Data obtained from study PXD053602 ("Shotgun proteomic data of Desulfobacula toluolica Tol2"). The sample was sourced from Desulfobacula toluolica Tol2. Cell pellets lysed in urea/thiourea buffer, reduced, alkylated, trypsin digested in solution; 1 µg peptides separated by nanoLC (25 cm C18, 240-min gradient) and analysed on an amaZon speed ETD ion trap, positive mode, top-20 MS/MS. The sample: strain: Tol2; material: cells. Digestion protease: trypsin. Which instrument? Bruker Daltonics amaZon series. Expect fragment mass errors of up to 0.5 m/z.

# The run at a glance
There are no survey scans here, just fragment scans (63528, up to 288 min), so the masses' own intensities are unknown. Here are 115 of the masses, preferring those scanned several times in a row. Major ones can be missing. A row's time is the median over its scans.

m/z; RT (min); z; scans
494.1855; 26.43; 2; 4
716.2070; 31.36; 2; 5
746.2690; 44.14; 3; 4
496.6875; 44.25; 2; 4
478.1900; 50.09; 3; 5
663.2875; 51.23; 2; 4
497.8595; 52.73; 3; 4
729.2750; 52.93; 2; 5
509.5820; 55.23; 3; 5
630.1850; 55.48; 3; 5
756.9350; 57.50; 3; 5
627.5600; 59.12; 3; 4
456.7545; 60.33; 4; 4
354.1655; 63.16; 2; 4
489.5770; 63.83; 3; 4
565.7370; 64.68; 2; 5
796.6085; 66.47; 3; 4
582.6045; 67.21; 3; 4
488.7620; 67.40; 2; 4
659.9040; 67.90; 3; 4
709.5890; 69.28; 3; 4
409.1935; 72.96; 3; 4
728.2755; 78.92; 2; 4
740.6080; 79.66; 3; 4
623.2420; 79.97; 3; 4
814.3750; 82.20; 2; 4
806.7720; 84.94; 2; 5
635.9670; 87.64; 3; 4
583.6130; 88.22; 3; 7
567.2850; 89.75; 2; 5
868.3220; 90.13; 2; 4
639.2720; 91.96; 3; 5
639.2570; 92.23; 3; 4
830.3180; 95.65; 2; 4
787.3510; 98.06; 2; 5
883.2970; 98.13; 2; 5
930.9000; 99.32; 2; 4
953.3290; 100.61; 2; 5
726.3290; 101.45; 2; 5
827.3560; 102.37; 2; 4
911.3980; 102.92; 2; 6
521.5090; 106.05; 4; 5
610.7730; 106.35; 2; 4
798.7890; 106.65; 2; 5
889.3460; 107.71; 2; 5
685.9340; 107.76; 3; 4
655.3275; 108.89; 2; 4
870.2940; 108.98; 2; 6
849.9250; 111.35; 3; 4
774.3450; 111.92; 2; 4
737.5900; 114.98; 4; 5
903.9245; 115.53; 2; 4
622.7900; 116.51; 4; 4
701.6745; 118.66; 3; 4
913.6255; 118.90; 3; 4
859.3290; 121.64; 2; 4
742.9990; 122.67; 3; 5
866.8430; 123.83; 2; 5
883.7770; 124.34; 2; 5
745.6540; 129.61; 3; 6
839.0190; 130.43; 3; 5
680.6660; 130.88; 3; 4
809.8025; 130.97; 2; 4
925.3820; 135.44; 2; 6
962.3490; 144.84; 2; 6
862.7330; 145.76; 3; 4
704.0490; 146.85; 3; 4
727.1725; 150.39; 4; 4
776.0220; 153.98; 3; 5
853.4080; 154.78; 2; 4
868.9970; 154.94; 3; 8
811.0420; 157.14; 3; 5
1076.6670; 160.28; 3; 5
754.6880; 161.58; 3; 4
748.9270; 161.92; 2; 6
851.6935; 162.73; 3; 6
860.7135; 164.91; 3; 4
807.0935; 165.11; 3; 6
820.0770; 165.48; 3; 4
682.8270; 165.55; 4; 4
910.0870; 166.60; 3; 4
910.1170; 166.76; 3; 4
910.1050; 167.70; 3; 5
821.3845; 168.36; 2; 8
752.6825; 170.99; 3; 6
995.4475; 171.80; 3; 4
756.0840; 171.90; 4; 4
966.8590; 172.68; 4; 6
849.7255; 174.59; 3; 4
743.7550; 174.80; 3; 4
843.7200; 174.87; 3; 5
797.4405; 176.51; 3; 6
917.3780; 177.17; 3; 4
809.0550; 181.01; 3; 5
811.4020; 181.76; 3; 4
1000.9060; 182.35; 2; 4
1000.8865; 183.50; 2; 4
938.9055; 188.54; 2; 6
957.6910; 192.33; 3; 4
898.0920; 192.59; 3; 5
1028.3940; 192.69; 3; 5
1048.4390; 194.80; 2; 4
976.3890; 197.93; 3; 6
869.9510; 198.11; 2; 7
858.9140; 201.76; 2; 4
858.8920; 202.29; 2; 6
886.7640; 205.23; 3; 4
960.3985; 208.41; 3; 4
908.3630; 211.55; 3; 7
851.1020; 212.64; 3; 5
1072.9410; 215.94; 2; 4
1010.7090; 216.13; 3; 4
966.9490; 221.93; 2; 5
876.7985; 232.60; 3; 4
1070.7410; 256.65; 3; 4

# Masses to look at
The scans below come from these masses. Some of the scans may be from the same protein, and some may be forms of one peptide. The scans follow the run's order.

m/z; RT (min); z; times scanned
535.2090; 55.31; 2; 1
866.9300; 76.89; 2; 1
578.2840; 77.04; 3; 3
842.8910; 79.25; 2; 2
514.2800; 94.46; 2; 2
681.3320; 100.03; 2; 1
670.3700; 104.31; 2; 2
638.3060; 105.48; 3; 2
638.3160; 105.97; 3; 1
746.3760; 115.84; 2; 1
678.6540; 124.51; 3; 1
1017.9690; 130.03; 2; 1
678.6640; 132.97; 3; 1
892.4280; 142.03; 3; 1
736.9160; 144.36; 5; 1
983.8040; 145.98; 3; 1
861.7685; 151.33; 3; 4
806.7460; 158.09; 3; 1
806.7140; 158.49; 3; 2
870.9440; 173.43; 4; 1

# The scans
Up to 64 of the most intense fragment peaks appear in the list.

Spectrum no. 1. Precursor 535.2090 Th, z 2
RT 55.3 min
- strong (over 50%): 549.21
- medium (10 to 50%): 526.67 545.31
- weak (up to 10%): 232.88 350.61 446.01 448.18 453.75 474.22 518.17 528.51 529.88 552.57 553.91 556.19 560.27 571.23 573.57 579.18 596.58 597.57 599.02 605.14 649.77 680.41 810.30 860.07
Peptide: no confident match

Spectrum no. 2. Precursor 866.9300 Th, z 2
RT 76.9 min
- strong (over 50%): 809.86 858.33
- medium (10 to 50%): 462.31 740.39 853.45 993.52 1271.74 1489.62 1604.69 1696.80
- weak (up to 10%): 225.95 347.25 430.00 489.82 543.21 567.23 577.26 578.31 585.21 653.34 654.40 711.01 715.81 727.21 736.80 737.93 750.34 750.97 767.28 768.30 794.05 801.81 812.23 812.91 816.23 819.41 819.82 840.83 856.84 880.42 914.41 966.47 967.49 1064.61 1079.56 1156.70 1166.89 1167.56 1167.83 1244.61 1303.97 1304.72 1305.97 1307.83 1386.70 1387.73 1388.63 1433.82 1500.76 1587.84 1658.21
Peptide: DKGEHSLIIYDDLSK [99%]
From: ATP synthase subunit alpha (atpA, K0NGQ8)
Peak labels:
347.25  y3
462.31  y4
567.23  b5
577.26  y5
654.40  b6
740.39  y6
750.34  b7-NH3
767.28  b7
794.05  b14^2+
809.86  y14^2+
853.45  y7
858.33  parent-H2O^2+
880.42  b8
966.47  y8
967.49  y8 isotope
993.52  b9
1079.56  y9
1156.70  b10
1271.74  b11
1386.70  b12
1387.73  b12 isotope
1489.62  y13

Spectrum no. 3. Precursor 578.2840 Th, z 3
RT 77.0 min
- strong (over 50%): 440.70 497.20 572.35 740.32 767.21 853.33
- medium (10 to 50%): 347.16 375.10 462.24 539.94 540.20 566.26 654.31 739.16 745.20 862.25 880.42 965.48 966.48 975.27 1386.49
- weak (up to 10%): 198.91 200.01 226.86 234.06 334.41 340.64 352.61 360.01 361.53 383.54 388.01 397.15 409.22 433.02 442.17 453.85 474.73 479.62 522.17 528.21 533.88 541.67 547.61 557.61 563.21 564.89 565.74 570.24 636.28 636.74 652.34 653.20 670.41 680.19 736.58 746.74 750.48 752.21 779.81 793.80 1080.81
Same neutral mass as scan 2, at another charge and at about the same time. Shared peaks include scan 2's b7, b8, b12, b14^2+, y3, y4, y6 and y7.
Peptide: DKGEHSLIIYDDLSK [99%]
From: ATP synthase subunit alpha (atpA, K0NGQ8)
Peak labels:
234.06  y2
347.16  y3
375.10  b7-H2O^2+
440.70  b8^2+
462.24  y4
474.73  y8-H2O^2+
497.20  b9^2+
539.94  y14^3+ or y9^2+
572.35  parent-H2O^3+
636.28  b6-H2O or b11^2+
652.34  y11^2+
654.31  b6
740.32  y6
745.20  y13^2+
750.48  b13^2+
767.21  b7
793.80  b14^2+
853.33  y7
880.42  b8
965.48  a9
1386.49  b12

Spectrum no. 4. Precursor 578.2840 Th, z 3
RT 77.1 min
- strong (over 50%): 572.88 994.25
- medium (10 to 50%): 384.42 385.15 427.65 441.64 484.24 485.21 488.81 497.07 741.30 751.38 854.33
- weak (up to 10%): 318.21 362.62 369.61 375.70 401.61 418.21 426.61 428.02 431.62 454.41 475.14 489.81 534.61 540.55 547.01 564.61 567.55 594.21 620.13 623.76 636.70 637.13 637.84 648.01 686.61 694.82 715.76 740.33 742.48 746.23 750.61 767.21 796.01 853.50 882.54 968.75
The same precursor as scan 3 and at about the same time. Recurring here: that scan's b9^2+, b13^2+, y6 and y7.
Peptide: DKGEHSLIIYDDLSK [90%]
From: ATP synthase subunit alpha (atpA, K0NGQ8)
Peak labels:
384.42  b7^2+
427.65  y7^2+
484.24  y8^2+
497.07  b9^2+
540.55  y9^2+
740.33  y6
741.30  b13-H2O^2+
750.61  b13^2+
853.50  y7

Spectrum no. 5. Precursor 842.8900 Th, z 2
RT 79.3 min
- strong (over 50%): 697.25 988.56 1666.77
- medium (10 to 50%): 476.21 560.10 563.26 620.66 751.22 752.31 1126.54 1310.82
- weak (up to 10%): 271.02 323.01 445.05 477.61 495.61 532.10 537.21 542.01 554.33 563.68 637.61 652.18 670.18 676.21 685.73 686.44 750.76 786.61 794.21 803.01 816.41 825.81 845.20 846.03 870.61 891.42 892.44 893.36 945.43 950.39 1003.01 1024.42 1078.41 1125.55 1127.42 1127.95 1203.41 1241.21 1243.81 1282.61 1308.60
Peptide: IAMEDHPGVQMVMAR [99%]
From: sulfate adenylyltransferase (sat2, K0NRF4)
Peak labels:
445.05  b4
476.21  y4
532.10  a5
560.10  b5
563.26  y10^2+
620.66  y11^2+
697.25  b6
751.22  y13^2+
786.61  y14^2+
794.21  b7
816.41  y7-H2O
891.42  y8
950.39  b9
988.56  y9
1078.41  b10
1125.55  y10
1308.60  b12

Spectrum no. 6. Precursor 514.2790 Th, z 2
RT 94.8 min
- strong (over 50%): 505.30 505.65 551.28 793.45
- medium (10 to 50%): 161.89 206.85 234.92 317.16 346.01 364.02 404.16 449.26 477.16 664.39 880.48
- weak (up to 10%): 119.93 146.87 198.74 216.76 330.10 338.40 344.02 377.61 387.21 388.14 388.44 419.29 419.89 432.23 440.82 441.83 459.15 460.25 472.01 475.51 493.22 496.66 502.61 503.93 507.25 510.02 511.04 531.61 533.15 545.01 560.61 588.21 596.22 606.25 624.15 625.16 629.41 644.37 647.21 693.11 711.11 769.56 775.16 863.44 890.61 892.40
Peptide: FSEIFSGLK [99%]
From: ATP synthase subunit alpha (atpA, K0NGQ8)
Peak labels:
206.85  a2
234.92  b2
317.16  y3
346.01  b3-H2O
364.02  b3
387.21  y4-NH3
404.16  y4
449.26  a4
459.15  b4-H2O
477.16  b4
505.30  parent-H2O^2+
533.15  y5-H2O
551.28  y5
606.25  b5-H2O
624.15  b5
664.39  y6
793.45  y7
880.48  y8

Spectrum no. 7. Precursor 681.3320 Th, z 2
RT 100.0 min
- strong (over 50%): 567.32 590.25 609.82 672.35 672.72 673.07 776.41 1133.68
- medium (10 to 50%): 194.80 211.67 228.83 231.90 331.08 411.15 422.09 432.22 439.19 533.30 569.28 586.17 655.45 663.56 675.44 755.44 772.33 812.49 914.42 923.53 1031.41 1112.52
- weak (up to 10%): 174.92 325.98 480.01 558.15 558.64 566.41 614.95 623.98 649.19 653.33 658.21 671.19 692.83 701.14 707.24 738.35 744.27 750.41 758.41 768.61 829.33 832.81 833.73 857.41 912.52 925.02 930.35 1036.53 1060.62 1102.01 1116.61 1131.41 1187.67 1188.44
Peptide: NNPIFWGTTVGR [99%]
From: PpcB: phenylphosphate carboxylase, beta subunit (ppcB, K0NFP7)
Peak labels:
325.98  b3
331.08  y3
411.15  a4
422.09  b4-NH3
432.22  y4
439.19  b4
533.30  y5
567.32  y10^2+
569.28  b5-NH3
586.17  b5
590.25  y6
672.72  parent-H2O^2+
744.27  a6
758.41  y7-H2O
772.33  b6
776.41  y7
829.33  b7
912.52  b8-H2O
923.53  y8
930.35  b8
1031.41  b9
1036.53  y9
1112.52  b10-H2O
1116.61  y10-NH3
1133.68  y10
1187.67  b11

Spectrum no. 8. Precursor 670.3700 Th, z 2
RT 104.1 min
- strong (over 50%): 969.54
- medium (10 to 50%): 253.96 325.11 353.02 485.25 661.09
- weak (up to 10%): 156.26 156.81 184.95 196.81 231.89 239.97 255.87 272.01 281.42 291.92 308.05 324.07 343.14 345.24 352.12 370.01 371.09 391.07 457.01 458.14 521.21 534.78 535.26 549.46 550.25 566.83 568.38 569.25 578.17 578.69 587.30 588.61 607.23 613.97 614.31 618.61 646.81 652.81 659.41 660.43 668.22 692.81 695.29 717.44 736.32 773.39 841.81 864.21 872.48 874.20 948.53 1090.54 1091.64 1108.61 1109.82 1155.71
Peptide: IASVPVGEELLGR [99%]
From: ATP synthase subunit alpha (atpA, K0NGQ8)
Peak labels:
184.95  b2
231.89  y2
253.96  b3-H2O
272.01  b3
343.14  a4
345.24  y3
353.02  b4-H2O
371.09  b4
485.25  y9^2+
534.78  y10^2+
549.46  b6-H2O
578.17  y11^2+
613.97  y12^2+
661.09  parent-H2O^2+
773.39  y7
969.54  y9
1090.54  b11-H2O
1091.64  b11-H2O isotope
1155.71  y11

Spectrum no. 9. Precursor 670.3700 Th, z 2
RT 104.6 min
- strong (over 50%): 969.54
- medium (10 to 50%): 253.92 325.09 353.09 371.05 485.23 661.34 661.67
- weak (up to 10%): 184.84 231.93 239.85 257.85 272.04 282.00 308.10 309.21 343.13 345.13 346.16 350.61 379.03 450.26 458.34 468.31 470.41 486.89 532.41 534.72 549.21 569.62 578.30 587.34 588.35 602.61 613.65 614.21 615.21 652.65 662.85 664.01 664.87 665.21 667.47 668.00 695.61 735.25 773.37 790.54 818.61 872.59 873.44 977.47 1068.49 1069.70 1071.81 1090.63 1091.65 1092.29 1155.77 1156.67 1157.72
Same precursor as scan 8 and at about the same time. Shared peaks include scan 8's y2, y3, y7, y9, y9^2+, y10^2+, y11 and y11^2+.
Peptide: IASVPVGEELLGR [99%]
From: ATP synthase subunit alpha (atpA, K0NGQ8)
Peak labels:
184.84  b2
231.93  y2
253.92  b3-H2O
272.04  b3
343.13  a4
345.13  y3
353.09  b4-H2O
371.05  b4
485.23  y9^2+
534.72  y10^2+
549.21  b6-H2O
578.30  y11^2+
661.34  parent-H2O^2+
773.37  y7
969.54  y9
1090.63  b11-H2O
1155.77  y11
1156.67  y11 isotope

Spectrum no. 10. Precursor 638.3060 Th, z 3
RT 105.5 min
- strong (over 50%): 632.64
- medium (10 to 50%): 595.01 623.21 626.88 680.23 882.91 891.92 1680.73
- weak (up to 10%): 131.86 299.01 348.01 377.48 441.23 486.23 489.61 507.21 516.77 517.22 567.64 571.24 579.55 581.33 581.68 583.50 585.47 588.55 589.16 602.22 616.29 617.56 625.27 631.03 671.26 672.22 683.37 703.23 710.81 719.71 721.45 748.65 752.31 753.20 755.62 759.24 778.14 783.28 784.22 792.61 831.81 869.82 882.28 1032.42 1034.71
Peptide: LKQALEAYDEEFKDTI [99%]
From: ATP synthase subunit alpha (atpA, K0NGQ8)
Peak labels:
131.86  y1
348.01  y3
441.23  b4
516.77  b9^2+
571.24  y9-H2O^2+
581.33  b10^2+
623.21  y5
632.64  parent-H2O^3+
671.26  y11-H2O^2+
680.23  y11^2+
683.37  b6
719.71  b12^2+
752.31  y6
753.20  y6 isotope
783.28  b13^2+
831.81  b14-H2O^2+
882.91  b15-NH3^2+ or b15-H2O^2+
891.92  b15^2+
1032.42  b9
1680.73  b14

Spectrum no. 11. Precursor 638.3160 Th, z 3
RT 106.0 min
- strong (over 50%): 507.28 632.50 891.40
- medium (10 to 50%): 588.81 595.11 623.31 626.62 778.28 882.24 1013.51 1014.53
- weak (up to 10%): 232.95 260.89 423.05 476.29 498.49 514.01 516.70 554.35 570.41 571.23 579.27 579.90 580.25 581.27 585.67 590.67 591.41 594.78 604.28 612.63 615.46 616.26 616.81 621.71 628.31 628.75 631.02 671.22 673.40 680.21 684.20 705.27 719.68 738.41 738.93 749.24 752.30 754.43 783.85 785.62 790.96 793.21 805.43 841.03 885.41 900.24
The same precursor as scan 10 and at about the same time. Shared peaks include that scan's b10^2+, y5 and y6.
Peptide: LKQALEAYDEEFKDTI [99%]
From: ATP synthase subunit alpha (atpA, K0NGQ8)
Peak labels:
232.95  y2
476.29  y4
554.35  b5
581.27  b10^2+
594.78  b15^3+ or y15-H2O^3+
623.31  y5
632.50  parent-H2O^3+
752.30  y6
754.43  b7
783.85  b13^2+
841.03  b14^2+
891.40  b15^2+

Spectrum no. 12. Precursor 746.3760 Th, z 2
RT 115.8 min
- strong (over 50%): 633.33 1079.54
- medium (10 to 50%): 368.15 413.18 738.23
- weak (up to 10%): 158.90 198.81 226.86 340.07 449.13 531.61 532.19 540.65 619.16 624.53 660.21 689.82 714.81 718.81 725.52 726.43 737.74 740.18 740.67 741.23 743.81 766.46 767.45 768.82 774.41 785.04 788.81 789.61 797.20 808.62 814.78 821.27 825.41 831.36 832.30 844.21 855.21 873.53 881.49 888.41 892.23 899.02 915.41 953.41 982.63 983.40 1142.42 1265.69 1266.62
Peptide: ILWPTDFSANAEK [99%]
From: Predicted universal stress protein (TOL2_C02260, K0NC67)
Peak labels:
413.18  b3
532.19  y5
624.53  y11-H2O^2+
633.33  y11^2+
726.43  b6
738.23  parent-NH3^2+
766.46  y7
873.53  b7
881.49  y8
982.63  y9
1079.54  y10
1265.69  y11
1266.62  y11 isotope

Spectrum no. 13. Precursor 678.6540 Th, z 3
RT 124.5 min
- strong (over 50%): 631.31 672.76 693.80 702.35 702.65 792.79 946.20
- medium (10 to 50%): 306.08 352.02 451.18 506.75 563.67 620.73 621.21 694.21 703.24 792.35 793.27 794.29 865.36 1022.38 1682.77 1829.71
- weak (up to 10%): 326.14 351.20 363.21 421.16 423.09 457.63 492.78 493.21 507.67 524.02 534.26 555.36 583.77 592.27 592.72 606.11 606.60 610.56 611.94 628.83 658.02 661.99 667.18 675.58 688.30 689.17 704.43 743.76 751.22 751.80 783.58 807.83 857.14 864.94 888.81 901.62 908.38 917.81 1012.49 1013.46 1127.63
Peptide: GFFVPEHVVNGGYPLDMR [99%]
From: sulfate adenylyltransferase (sat2, K0NRF4)
Peak labels:
306.08  y2
352.02  b3
421.16  y3
451.18  b4
506.75  b9^2+
534.26  y4
563.67  b10^2+
592.27  b11^2+
611.94  b12-H2O^2+
621.21  b12^2+
631.31  y5
672.76  parent-H2O^3+
693.80  b13-H2O^2+ or b13-NH3^2+
702.65  b13^2+
743.76  y13^2+
792.79  y14^2+
794.29  y6
807.83  b15^2+
865.36  b16^2+
908.38  y8
1012.49  b9
1022.38  y9
1682.77  y15
1829.71  y16

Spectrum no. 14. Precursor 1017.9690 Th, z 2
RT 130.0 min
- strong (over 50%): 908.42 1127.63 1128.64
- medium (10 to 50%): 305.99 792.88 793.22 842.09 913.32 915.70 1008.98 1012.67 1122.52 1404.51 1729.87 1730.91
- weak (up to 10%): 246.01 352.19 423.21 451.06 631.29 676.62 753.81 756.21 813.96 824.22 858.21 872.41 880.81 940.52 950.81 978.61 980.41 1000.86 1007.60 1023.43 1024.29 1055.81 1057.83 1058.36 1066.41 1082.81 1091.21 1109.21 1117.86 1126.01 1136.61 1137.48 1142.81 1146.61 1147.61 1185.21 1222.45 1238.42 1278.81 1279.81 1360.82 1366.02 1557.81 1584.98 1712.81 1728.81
Against scan 13, the neutral mass is about 0.98 Da heavier. Shared peaks include scan 13's b3, b4, b9, y2, y5, y8 and y14^2+.
Peptide: GFFVPEHVVN[+0.9840]GGYPLDMR [99%]
From: sulfate adenylyltransferase (sat2, K0NRF4)
Peak labels:
305.99  y2
352.19  b3
423.21  a4
451.06  b4
631.29  y5
792.88  y14^2+
908.42  y8
913.32  b8
915.70  y16^2+
1008.98  parent-H2O^2+
1012.67  b9
1023.43  y9
1122.52  y10
1127.63  b10
1128.64  b10 isotope
1404.51  b13
1712.81  b16-NH3
1729.87  b16
1730.91  b16 isotope

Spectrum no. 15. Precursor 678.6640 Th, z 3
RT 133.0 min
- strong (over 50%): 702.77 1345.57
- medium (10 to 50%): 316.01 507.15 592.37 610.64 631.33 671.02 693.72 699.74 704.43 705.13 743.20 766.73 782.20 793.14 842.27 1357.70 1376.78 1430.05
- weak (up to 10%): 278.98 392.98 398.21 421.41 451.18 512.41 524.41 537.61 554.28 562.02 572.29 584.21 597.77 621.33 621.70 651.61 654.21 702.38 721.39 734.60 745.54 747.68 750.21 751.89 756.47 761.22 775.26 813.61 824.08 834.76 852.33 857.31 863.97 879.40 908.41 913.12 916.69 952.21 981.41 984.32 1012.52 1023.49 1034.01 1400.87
The same precursor as scan 13, but 8 min later. Shared peaks include that scan's b4, b9, b9^2+, b11^2+, b13^2+, y5 and y8.
Peptide: GFFVPEHVVNGGYPLDMR [99%]
From: sulfate adenylyltransferase (sat2, K0NRF4)
Peak labels:
451.18  b4
507.15  b9^2+
592.37  b11^2+
610.64  y11^2+ or y16^3+
631.33  y5
693.72  b13-H2O^2+ or b13-NH3^2+
702.77  b13^2+
842.27  y15^2+
908.41  y8
1012.52  b9
1357.70  y12

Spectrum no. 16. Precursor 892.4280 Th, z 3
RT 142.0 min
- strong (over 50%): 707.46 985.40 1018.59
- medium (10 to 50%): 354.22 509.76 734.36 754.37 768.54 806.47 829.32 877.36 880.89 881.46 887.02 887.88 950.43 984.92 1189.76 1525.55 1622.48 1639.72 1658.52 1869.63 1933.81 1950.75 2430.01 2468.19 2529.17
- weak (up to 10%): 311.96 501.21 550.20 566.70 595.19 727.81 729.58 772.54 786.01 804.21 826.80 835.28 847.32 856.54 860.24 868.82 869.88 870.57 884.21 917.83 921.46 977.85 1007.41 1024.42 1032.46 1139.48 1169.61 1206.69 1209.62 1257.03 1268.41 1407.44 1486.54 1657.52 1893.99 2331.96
Peptide: EKYGADNVFDFSLGNPDVPPPAVVK [99%]
From: Aminotransferase (aspC, K0NIN9)
Peak labels:
354.22  y7^2+
509.76  y10^2+
566.70  y11^2+
595.19  y12^2+
707.46  y7
772.54  b14^2+
806.47  y8
826.80  y16^2+
829.32  b15^2+
860.24  b8-NH3
868.82  b16-H2O^2+
877.36  b8
921.46  y9
985.40  b18^2+
1007.41  b9-NH3
1018.59  y10
1024.42  b9
1139.48  b10
1189.76  y12
1206.69  b23-H2O^2+
1209.62  y23^2+
1486.54  b13
1639.72  b15-H2O
1950.75  b18-H2O
2430.01  b23
2529.17  b24

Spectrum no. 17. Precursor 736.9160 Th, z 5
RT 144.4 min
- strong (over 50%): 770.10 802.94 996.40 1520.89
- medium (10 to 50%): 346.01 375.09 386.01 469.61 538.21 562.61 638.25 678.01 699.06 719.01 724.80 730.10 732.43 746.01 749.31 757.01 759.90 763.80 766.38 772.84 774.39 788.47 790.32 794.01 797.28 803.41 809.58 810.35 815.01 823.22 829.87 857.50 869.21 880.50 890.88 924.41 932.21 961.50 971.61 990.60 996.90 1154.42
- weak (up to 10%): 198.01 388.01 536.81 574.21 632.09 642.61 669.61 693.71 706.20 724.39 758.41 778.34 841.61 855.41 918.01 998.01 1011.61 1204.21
Peptide: no peptide assigned

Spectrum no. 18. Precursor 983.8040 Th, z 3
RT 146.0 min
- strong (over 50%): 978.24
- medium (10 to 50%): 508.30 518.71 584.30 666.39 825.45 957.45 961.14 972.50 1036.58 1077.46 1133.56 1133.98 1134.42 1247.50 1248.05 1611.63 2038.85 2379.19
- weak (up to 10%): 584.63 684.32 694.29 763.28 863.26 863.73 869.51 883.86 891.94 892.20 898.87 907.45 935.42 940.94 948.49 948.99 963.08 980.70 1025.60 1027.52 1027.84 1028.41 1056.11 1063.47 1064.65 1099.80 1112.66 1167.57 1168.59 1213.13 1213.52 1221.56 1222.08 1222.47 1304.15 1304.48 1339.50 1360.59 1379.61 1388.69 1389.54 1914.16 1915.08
Peptide: ETLLNLINNEAISHGYMPNPGYPHVR [99%]
From: Aminotransferase (aspC, K0NIN9)
Peak labels:
508.30  y4
518.71  y9^2+
584.30  y10^2+
666.39  b6-H2O
684.32  b6
694.29  y12^2+
825.45  y7
869.51  y23^3+
892.20  b16^2+
907.45  y24^3+
940.94  y25^3+
948.49  b17-H2O^2+
957.45  b17^2+
963.08  y17^2+
978.24  parent-H2O^3+
1025.60  b9
1036.58  y9
1077.46  y19^2+
1133.98  y20^2+
1167.57  y10
1222.08  b22^2+
1247.50  y22^2+
1611.63  y14
2038.85  y18
2379.19  y21

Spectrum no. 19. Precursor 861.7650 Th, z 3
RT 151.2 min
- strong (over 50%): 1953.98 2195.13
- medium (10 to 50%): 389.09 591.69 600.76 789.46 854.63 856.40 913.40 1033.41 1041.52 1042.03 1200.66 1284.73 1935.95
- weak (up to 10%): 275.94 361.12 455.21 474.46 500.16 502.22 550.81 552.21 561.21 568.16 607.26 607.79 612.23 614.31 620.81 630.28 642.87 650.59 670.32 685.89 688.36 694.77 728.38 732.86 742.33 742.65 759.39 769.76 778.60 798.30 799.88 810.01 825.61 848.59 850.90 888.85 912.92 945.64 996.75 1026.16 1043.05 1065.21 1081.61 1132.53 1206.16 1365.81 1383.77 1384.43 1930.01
Peptide: FAGILQENNILAVPGTAFGGPGHFR [99%]
From: Aminotransferase (aspC, K0NIN9)
Peak labels:
361.12  a4
389.09  b4
502.22  b5
550.81  b10^2+
552.21  y11^2+
591.69  y12-H2O^2+
600.76  y12^2+
630.28  b6
642.87  b12^2+
650.59  y13^2+
670.32  y6
685.89  y14^2+
694.77  y20^3+
742.65  y15^2+
759.39  b7
789.46  y23^3+
913.40  y18^2+
1042.03  y20^2+
1200.66  y12
1284.73  b12
1365.81  b13-H2O
1383.77  b13
1935.95  y19-H2O
1953.98  y19
2195.13  y21

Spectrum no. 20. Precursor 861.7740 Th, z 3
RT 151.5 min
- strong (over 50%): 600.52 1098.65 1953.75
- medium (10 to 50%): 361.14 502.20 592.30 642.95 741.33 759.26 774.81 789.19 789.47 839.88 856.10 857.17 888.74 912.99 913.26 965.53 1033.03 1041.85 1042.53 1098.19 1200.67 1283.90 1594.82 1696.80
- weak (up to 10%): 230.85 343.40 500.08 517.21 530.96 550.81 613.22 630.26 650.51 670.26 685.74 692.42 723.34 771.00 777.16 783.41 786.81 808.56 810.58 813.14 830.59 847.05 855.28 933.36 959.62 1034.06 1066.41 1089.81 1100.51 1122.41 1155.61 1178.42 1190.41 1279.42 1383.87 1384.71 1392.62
Same precursor as scan 19 and at about the same time. Recurring here: scan 19's y12, y12^2+, y13^2+, y14^2+, y18^2+, y19, y20^2+ and y23^3+.
Peptide: FAGILQENNILAVPGTAFGGPGHFR [90%]
From: Aminotransferase (aspC, K0NIN9)
Peak labels:
361.14  a4
502.20  b5
600.52  y12^2+
630.26  b6
642.95  b12^2+
650.51  y13^2+
670.26  y6
685.74  y14^2+
692.42  b13^2+
741.33  b7-H2O or b14^2+
759.26  b7
789.19  y23^3+
855.28  b17^2+ or b8-H2O
913.26  y18^2+
1041.85  y20^2+
1098.19  y21^2+
1100.51  b10
1122.41  b23-H2O^2+
1200.67  y12
1383.87  b13
1953.75  y19

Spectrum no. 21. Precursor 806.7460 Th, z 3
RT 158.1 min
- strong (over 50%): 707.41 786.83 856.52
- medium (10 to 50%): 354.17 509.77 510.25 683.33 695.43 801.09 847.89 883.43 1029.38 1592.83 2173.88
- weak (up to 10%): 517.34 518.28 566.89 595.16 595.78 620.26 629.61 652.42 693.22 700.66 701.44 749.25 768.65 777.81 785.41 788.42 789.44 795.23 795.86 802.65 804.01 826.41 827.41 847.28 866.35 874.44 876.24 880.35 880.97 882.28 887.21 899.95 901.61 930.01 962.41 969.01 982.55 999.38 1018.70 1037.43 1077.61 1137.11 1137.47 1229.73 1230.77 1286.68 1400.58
Against scan 16, this peptide measures about 257.05 Da lighter. Shared peaks include that scan's y7, y7^2+, y10, y10^2+, y11^2+, y12^2+ and y16^2+. Moved by the same mass, divided by the ion's charge: scan 16's b8 to 620.26 (b6 here), b10 to 882.28 (b8 here), b13 to 1229.73 (b11 here), b18^2+ to 856.52 (b16^2+ here).
Peptide: YGADNVFDFSLGNPDVPPPAVVK [90%]
From: Aminotransferase (aspC, K0NIN9)
Peak labels:
354.17  y7^2+
509.77  y10^2+
566.89  y11^2+
595.16  y12^2+
620.26  b6
695.43  y14^2+
707.41  y7
749.25  b14^2+ or b7-H2O
768.65  y15^2+
788.42  y8-H2O
789.44  y8-NH3
801.09  parent-H2O^3+
826.41  y16^2+
847.28  b16-H2O^2+
856.52  b16^2+
882.28  b8
899.95  y17^2+
1018.70  y10
1029.38  b9
1037.43  b20^2+
1229.73  b11
1230.77  b11 isotope
1286.68  b12
1400.58  b13

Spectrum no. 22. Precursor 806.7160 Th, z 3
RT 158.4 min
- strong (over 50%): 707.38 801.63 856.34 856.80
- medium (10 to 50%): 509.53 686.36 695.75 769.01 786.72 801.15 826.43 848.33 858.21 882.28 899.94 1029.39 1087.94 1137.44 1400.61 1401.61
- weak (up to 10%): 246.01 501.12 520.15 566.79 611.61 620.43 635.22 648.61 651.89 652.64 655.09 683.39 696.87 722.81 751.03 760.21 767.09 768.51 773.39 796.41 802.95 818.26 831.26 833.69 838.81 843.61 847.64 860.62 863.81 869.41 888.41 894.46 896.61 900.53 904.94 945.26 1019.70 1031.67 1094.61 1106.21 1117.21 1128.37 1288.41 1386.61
Same precursor as scan 21 and at about the same time. Recurring here: that scan's b16^2+, y7, y10^2+, y11^2+, y14^2+, y15^2+, y16^2+ and y17^2+.
Peptide: YGADNVFDFSLGNPDVPPPAVVK [90%]
From: Aminotransferase (aspC, K0NIN9)
Peak labels:
246.01  y2
509.53  y10^2+
566.79  y11^2+
651.89  y13^2+
686.36  y14-H2O^2+
695.75  y14^2+
707.38  y7
769.01  y15^2+
826.43  y16^2+
856.80  b16^2+
882.28  b8
899.94  y17^2+
904.94  b17^2+
1029.39  b9
1400.61  b13
1401.61  b13 isotope

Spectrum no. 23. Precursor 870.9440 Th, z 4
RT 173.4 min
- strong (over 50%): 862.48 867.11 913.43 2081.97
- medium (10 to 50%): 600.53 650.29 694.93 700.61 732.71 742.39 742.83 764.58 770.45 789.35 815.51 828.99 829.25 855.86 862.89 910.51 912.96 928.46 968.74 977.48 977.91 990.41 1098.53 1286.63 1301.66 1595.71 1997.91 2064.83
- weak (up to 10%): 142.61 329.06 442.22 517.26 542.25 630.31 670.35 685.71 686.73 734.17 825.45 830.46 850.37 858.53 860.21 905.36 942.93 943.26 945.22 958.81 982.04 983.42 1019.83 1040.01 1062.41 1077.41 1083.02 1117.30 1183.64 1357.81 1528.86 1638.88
Relative to scan 20, this peptide measures about 897.45 Da heavier. Recurring here: scan 20's y6, y13^2+, y14^2+, y18^2+ and y23^3+. Shifted by that mass: that scan's b10 to 1997.91 (b18 here).
Peptide: SPIEDDIKFAGILQENNILAVPGTAFGGPGHFR [90%]
From: Aminotransferase (aspC, K0NIN9)
Peak labels:
329.06  b6^2+
442.22  y3-NH3
542.25  b5
650.29  y13^2+
670.35  y6
685.71  y14^2+
694.93  y20^3+
700.61  b13^2+
732.71  y21^3+
742.83  y15^2+
764.58  b14^2+
770.45  b7
789.35  y23^3+
829.25  b15^2+
855.86  y17^2+
913.43  y18^2+
928.46  y9-NH3
942.93  b17^2+
945.22  y9
968.74  y19-H2O^2+
977.48  y19^2+
990.41  b18-H2O^2+
1098.53  y21^2+ or b10-H2O
1286.63  b12
1638.88  b15-H2O
1997.91  b18
2081.97  y20

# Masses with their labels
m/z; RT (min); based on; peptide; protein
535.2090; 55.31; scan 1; no label; -
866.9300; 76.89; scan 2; DKGEHSLIIYDDLSK; atpA
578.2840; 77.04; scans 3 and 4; DKGEHSLIIYDDLSK; atpA
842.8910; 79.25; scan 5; IAMEDHPGVQMVMAR; sat2
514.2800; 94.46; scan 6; FSEIFSGLK; atpA
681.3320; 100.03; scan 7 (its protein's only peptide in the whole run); NNPIFWGTTVGR; ppcB (rests on one peptide)
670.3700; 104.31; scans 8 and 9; IASVPVGEELLGR; atpA
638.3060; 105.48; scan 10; LKQALEAYDEEFKDTI; atpA
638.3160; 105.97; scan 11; LKQALEAYDEEFKDTI; atpA
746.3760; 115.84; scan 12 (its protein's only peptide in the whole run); ILWPTDFSANAEK; Predicted universal stress protein (K0NC67) (rests on one peptide)
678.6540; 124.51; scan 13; GFFVPEHVVNGGYPLDMR; sat2
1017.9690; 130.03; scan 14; GFFVPEHVVN[+0.9840]GGYPLDMR; sat2
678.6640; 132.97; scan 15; GFFVPEHVVNGGYPLDMR; sat2
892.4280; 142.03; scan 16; EKYGADNVFDFSLGNPDVPPPAVVK; aspC
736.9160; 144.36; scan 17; no label; -
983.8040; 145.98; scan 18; ETLLNLINNEAISHGYMPNPGYPHVR; aspC
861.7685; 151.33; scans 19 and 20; FAGILQENNILAVPGTAFGGPGHFR; aspC
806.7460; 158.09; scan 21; YGADNVFDFSLGNPDVPPPAVVK; aspC
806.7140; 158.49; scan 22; YGADNVFDFSLGNPDVPPPAVVK; aspC
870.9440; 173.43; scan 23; SPIEDDIKFAGILQENNILAVPGTAFGGPGHFR; aspC

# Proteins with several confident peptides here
- Scans 2, 3, 4, 6, 8, 9, 10 and 11: 4 peptides of ATP synthase subunit alpha (atpA, K0NGQ8). These scans cover residues 94-106, 251-265, 468-476 and 489-504 of its 504 residues.
- Scans 5, 13, 14 and 15: 2 peptides of sulfate adenylyltransferase (sat2, K0NRF4). These scans cover residues 151-165 and 264-281 of its 425 residues.
- Scans 16, 18, 19, 20, 21, 22 and 23: 5 peptides of Aminotransferase (aspC, K0NIN9). These scans cover residues 29-79 and 333-365 of its 390 residues.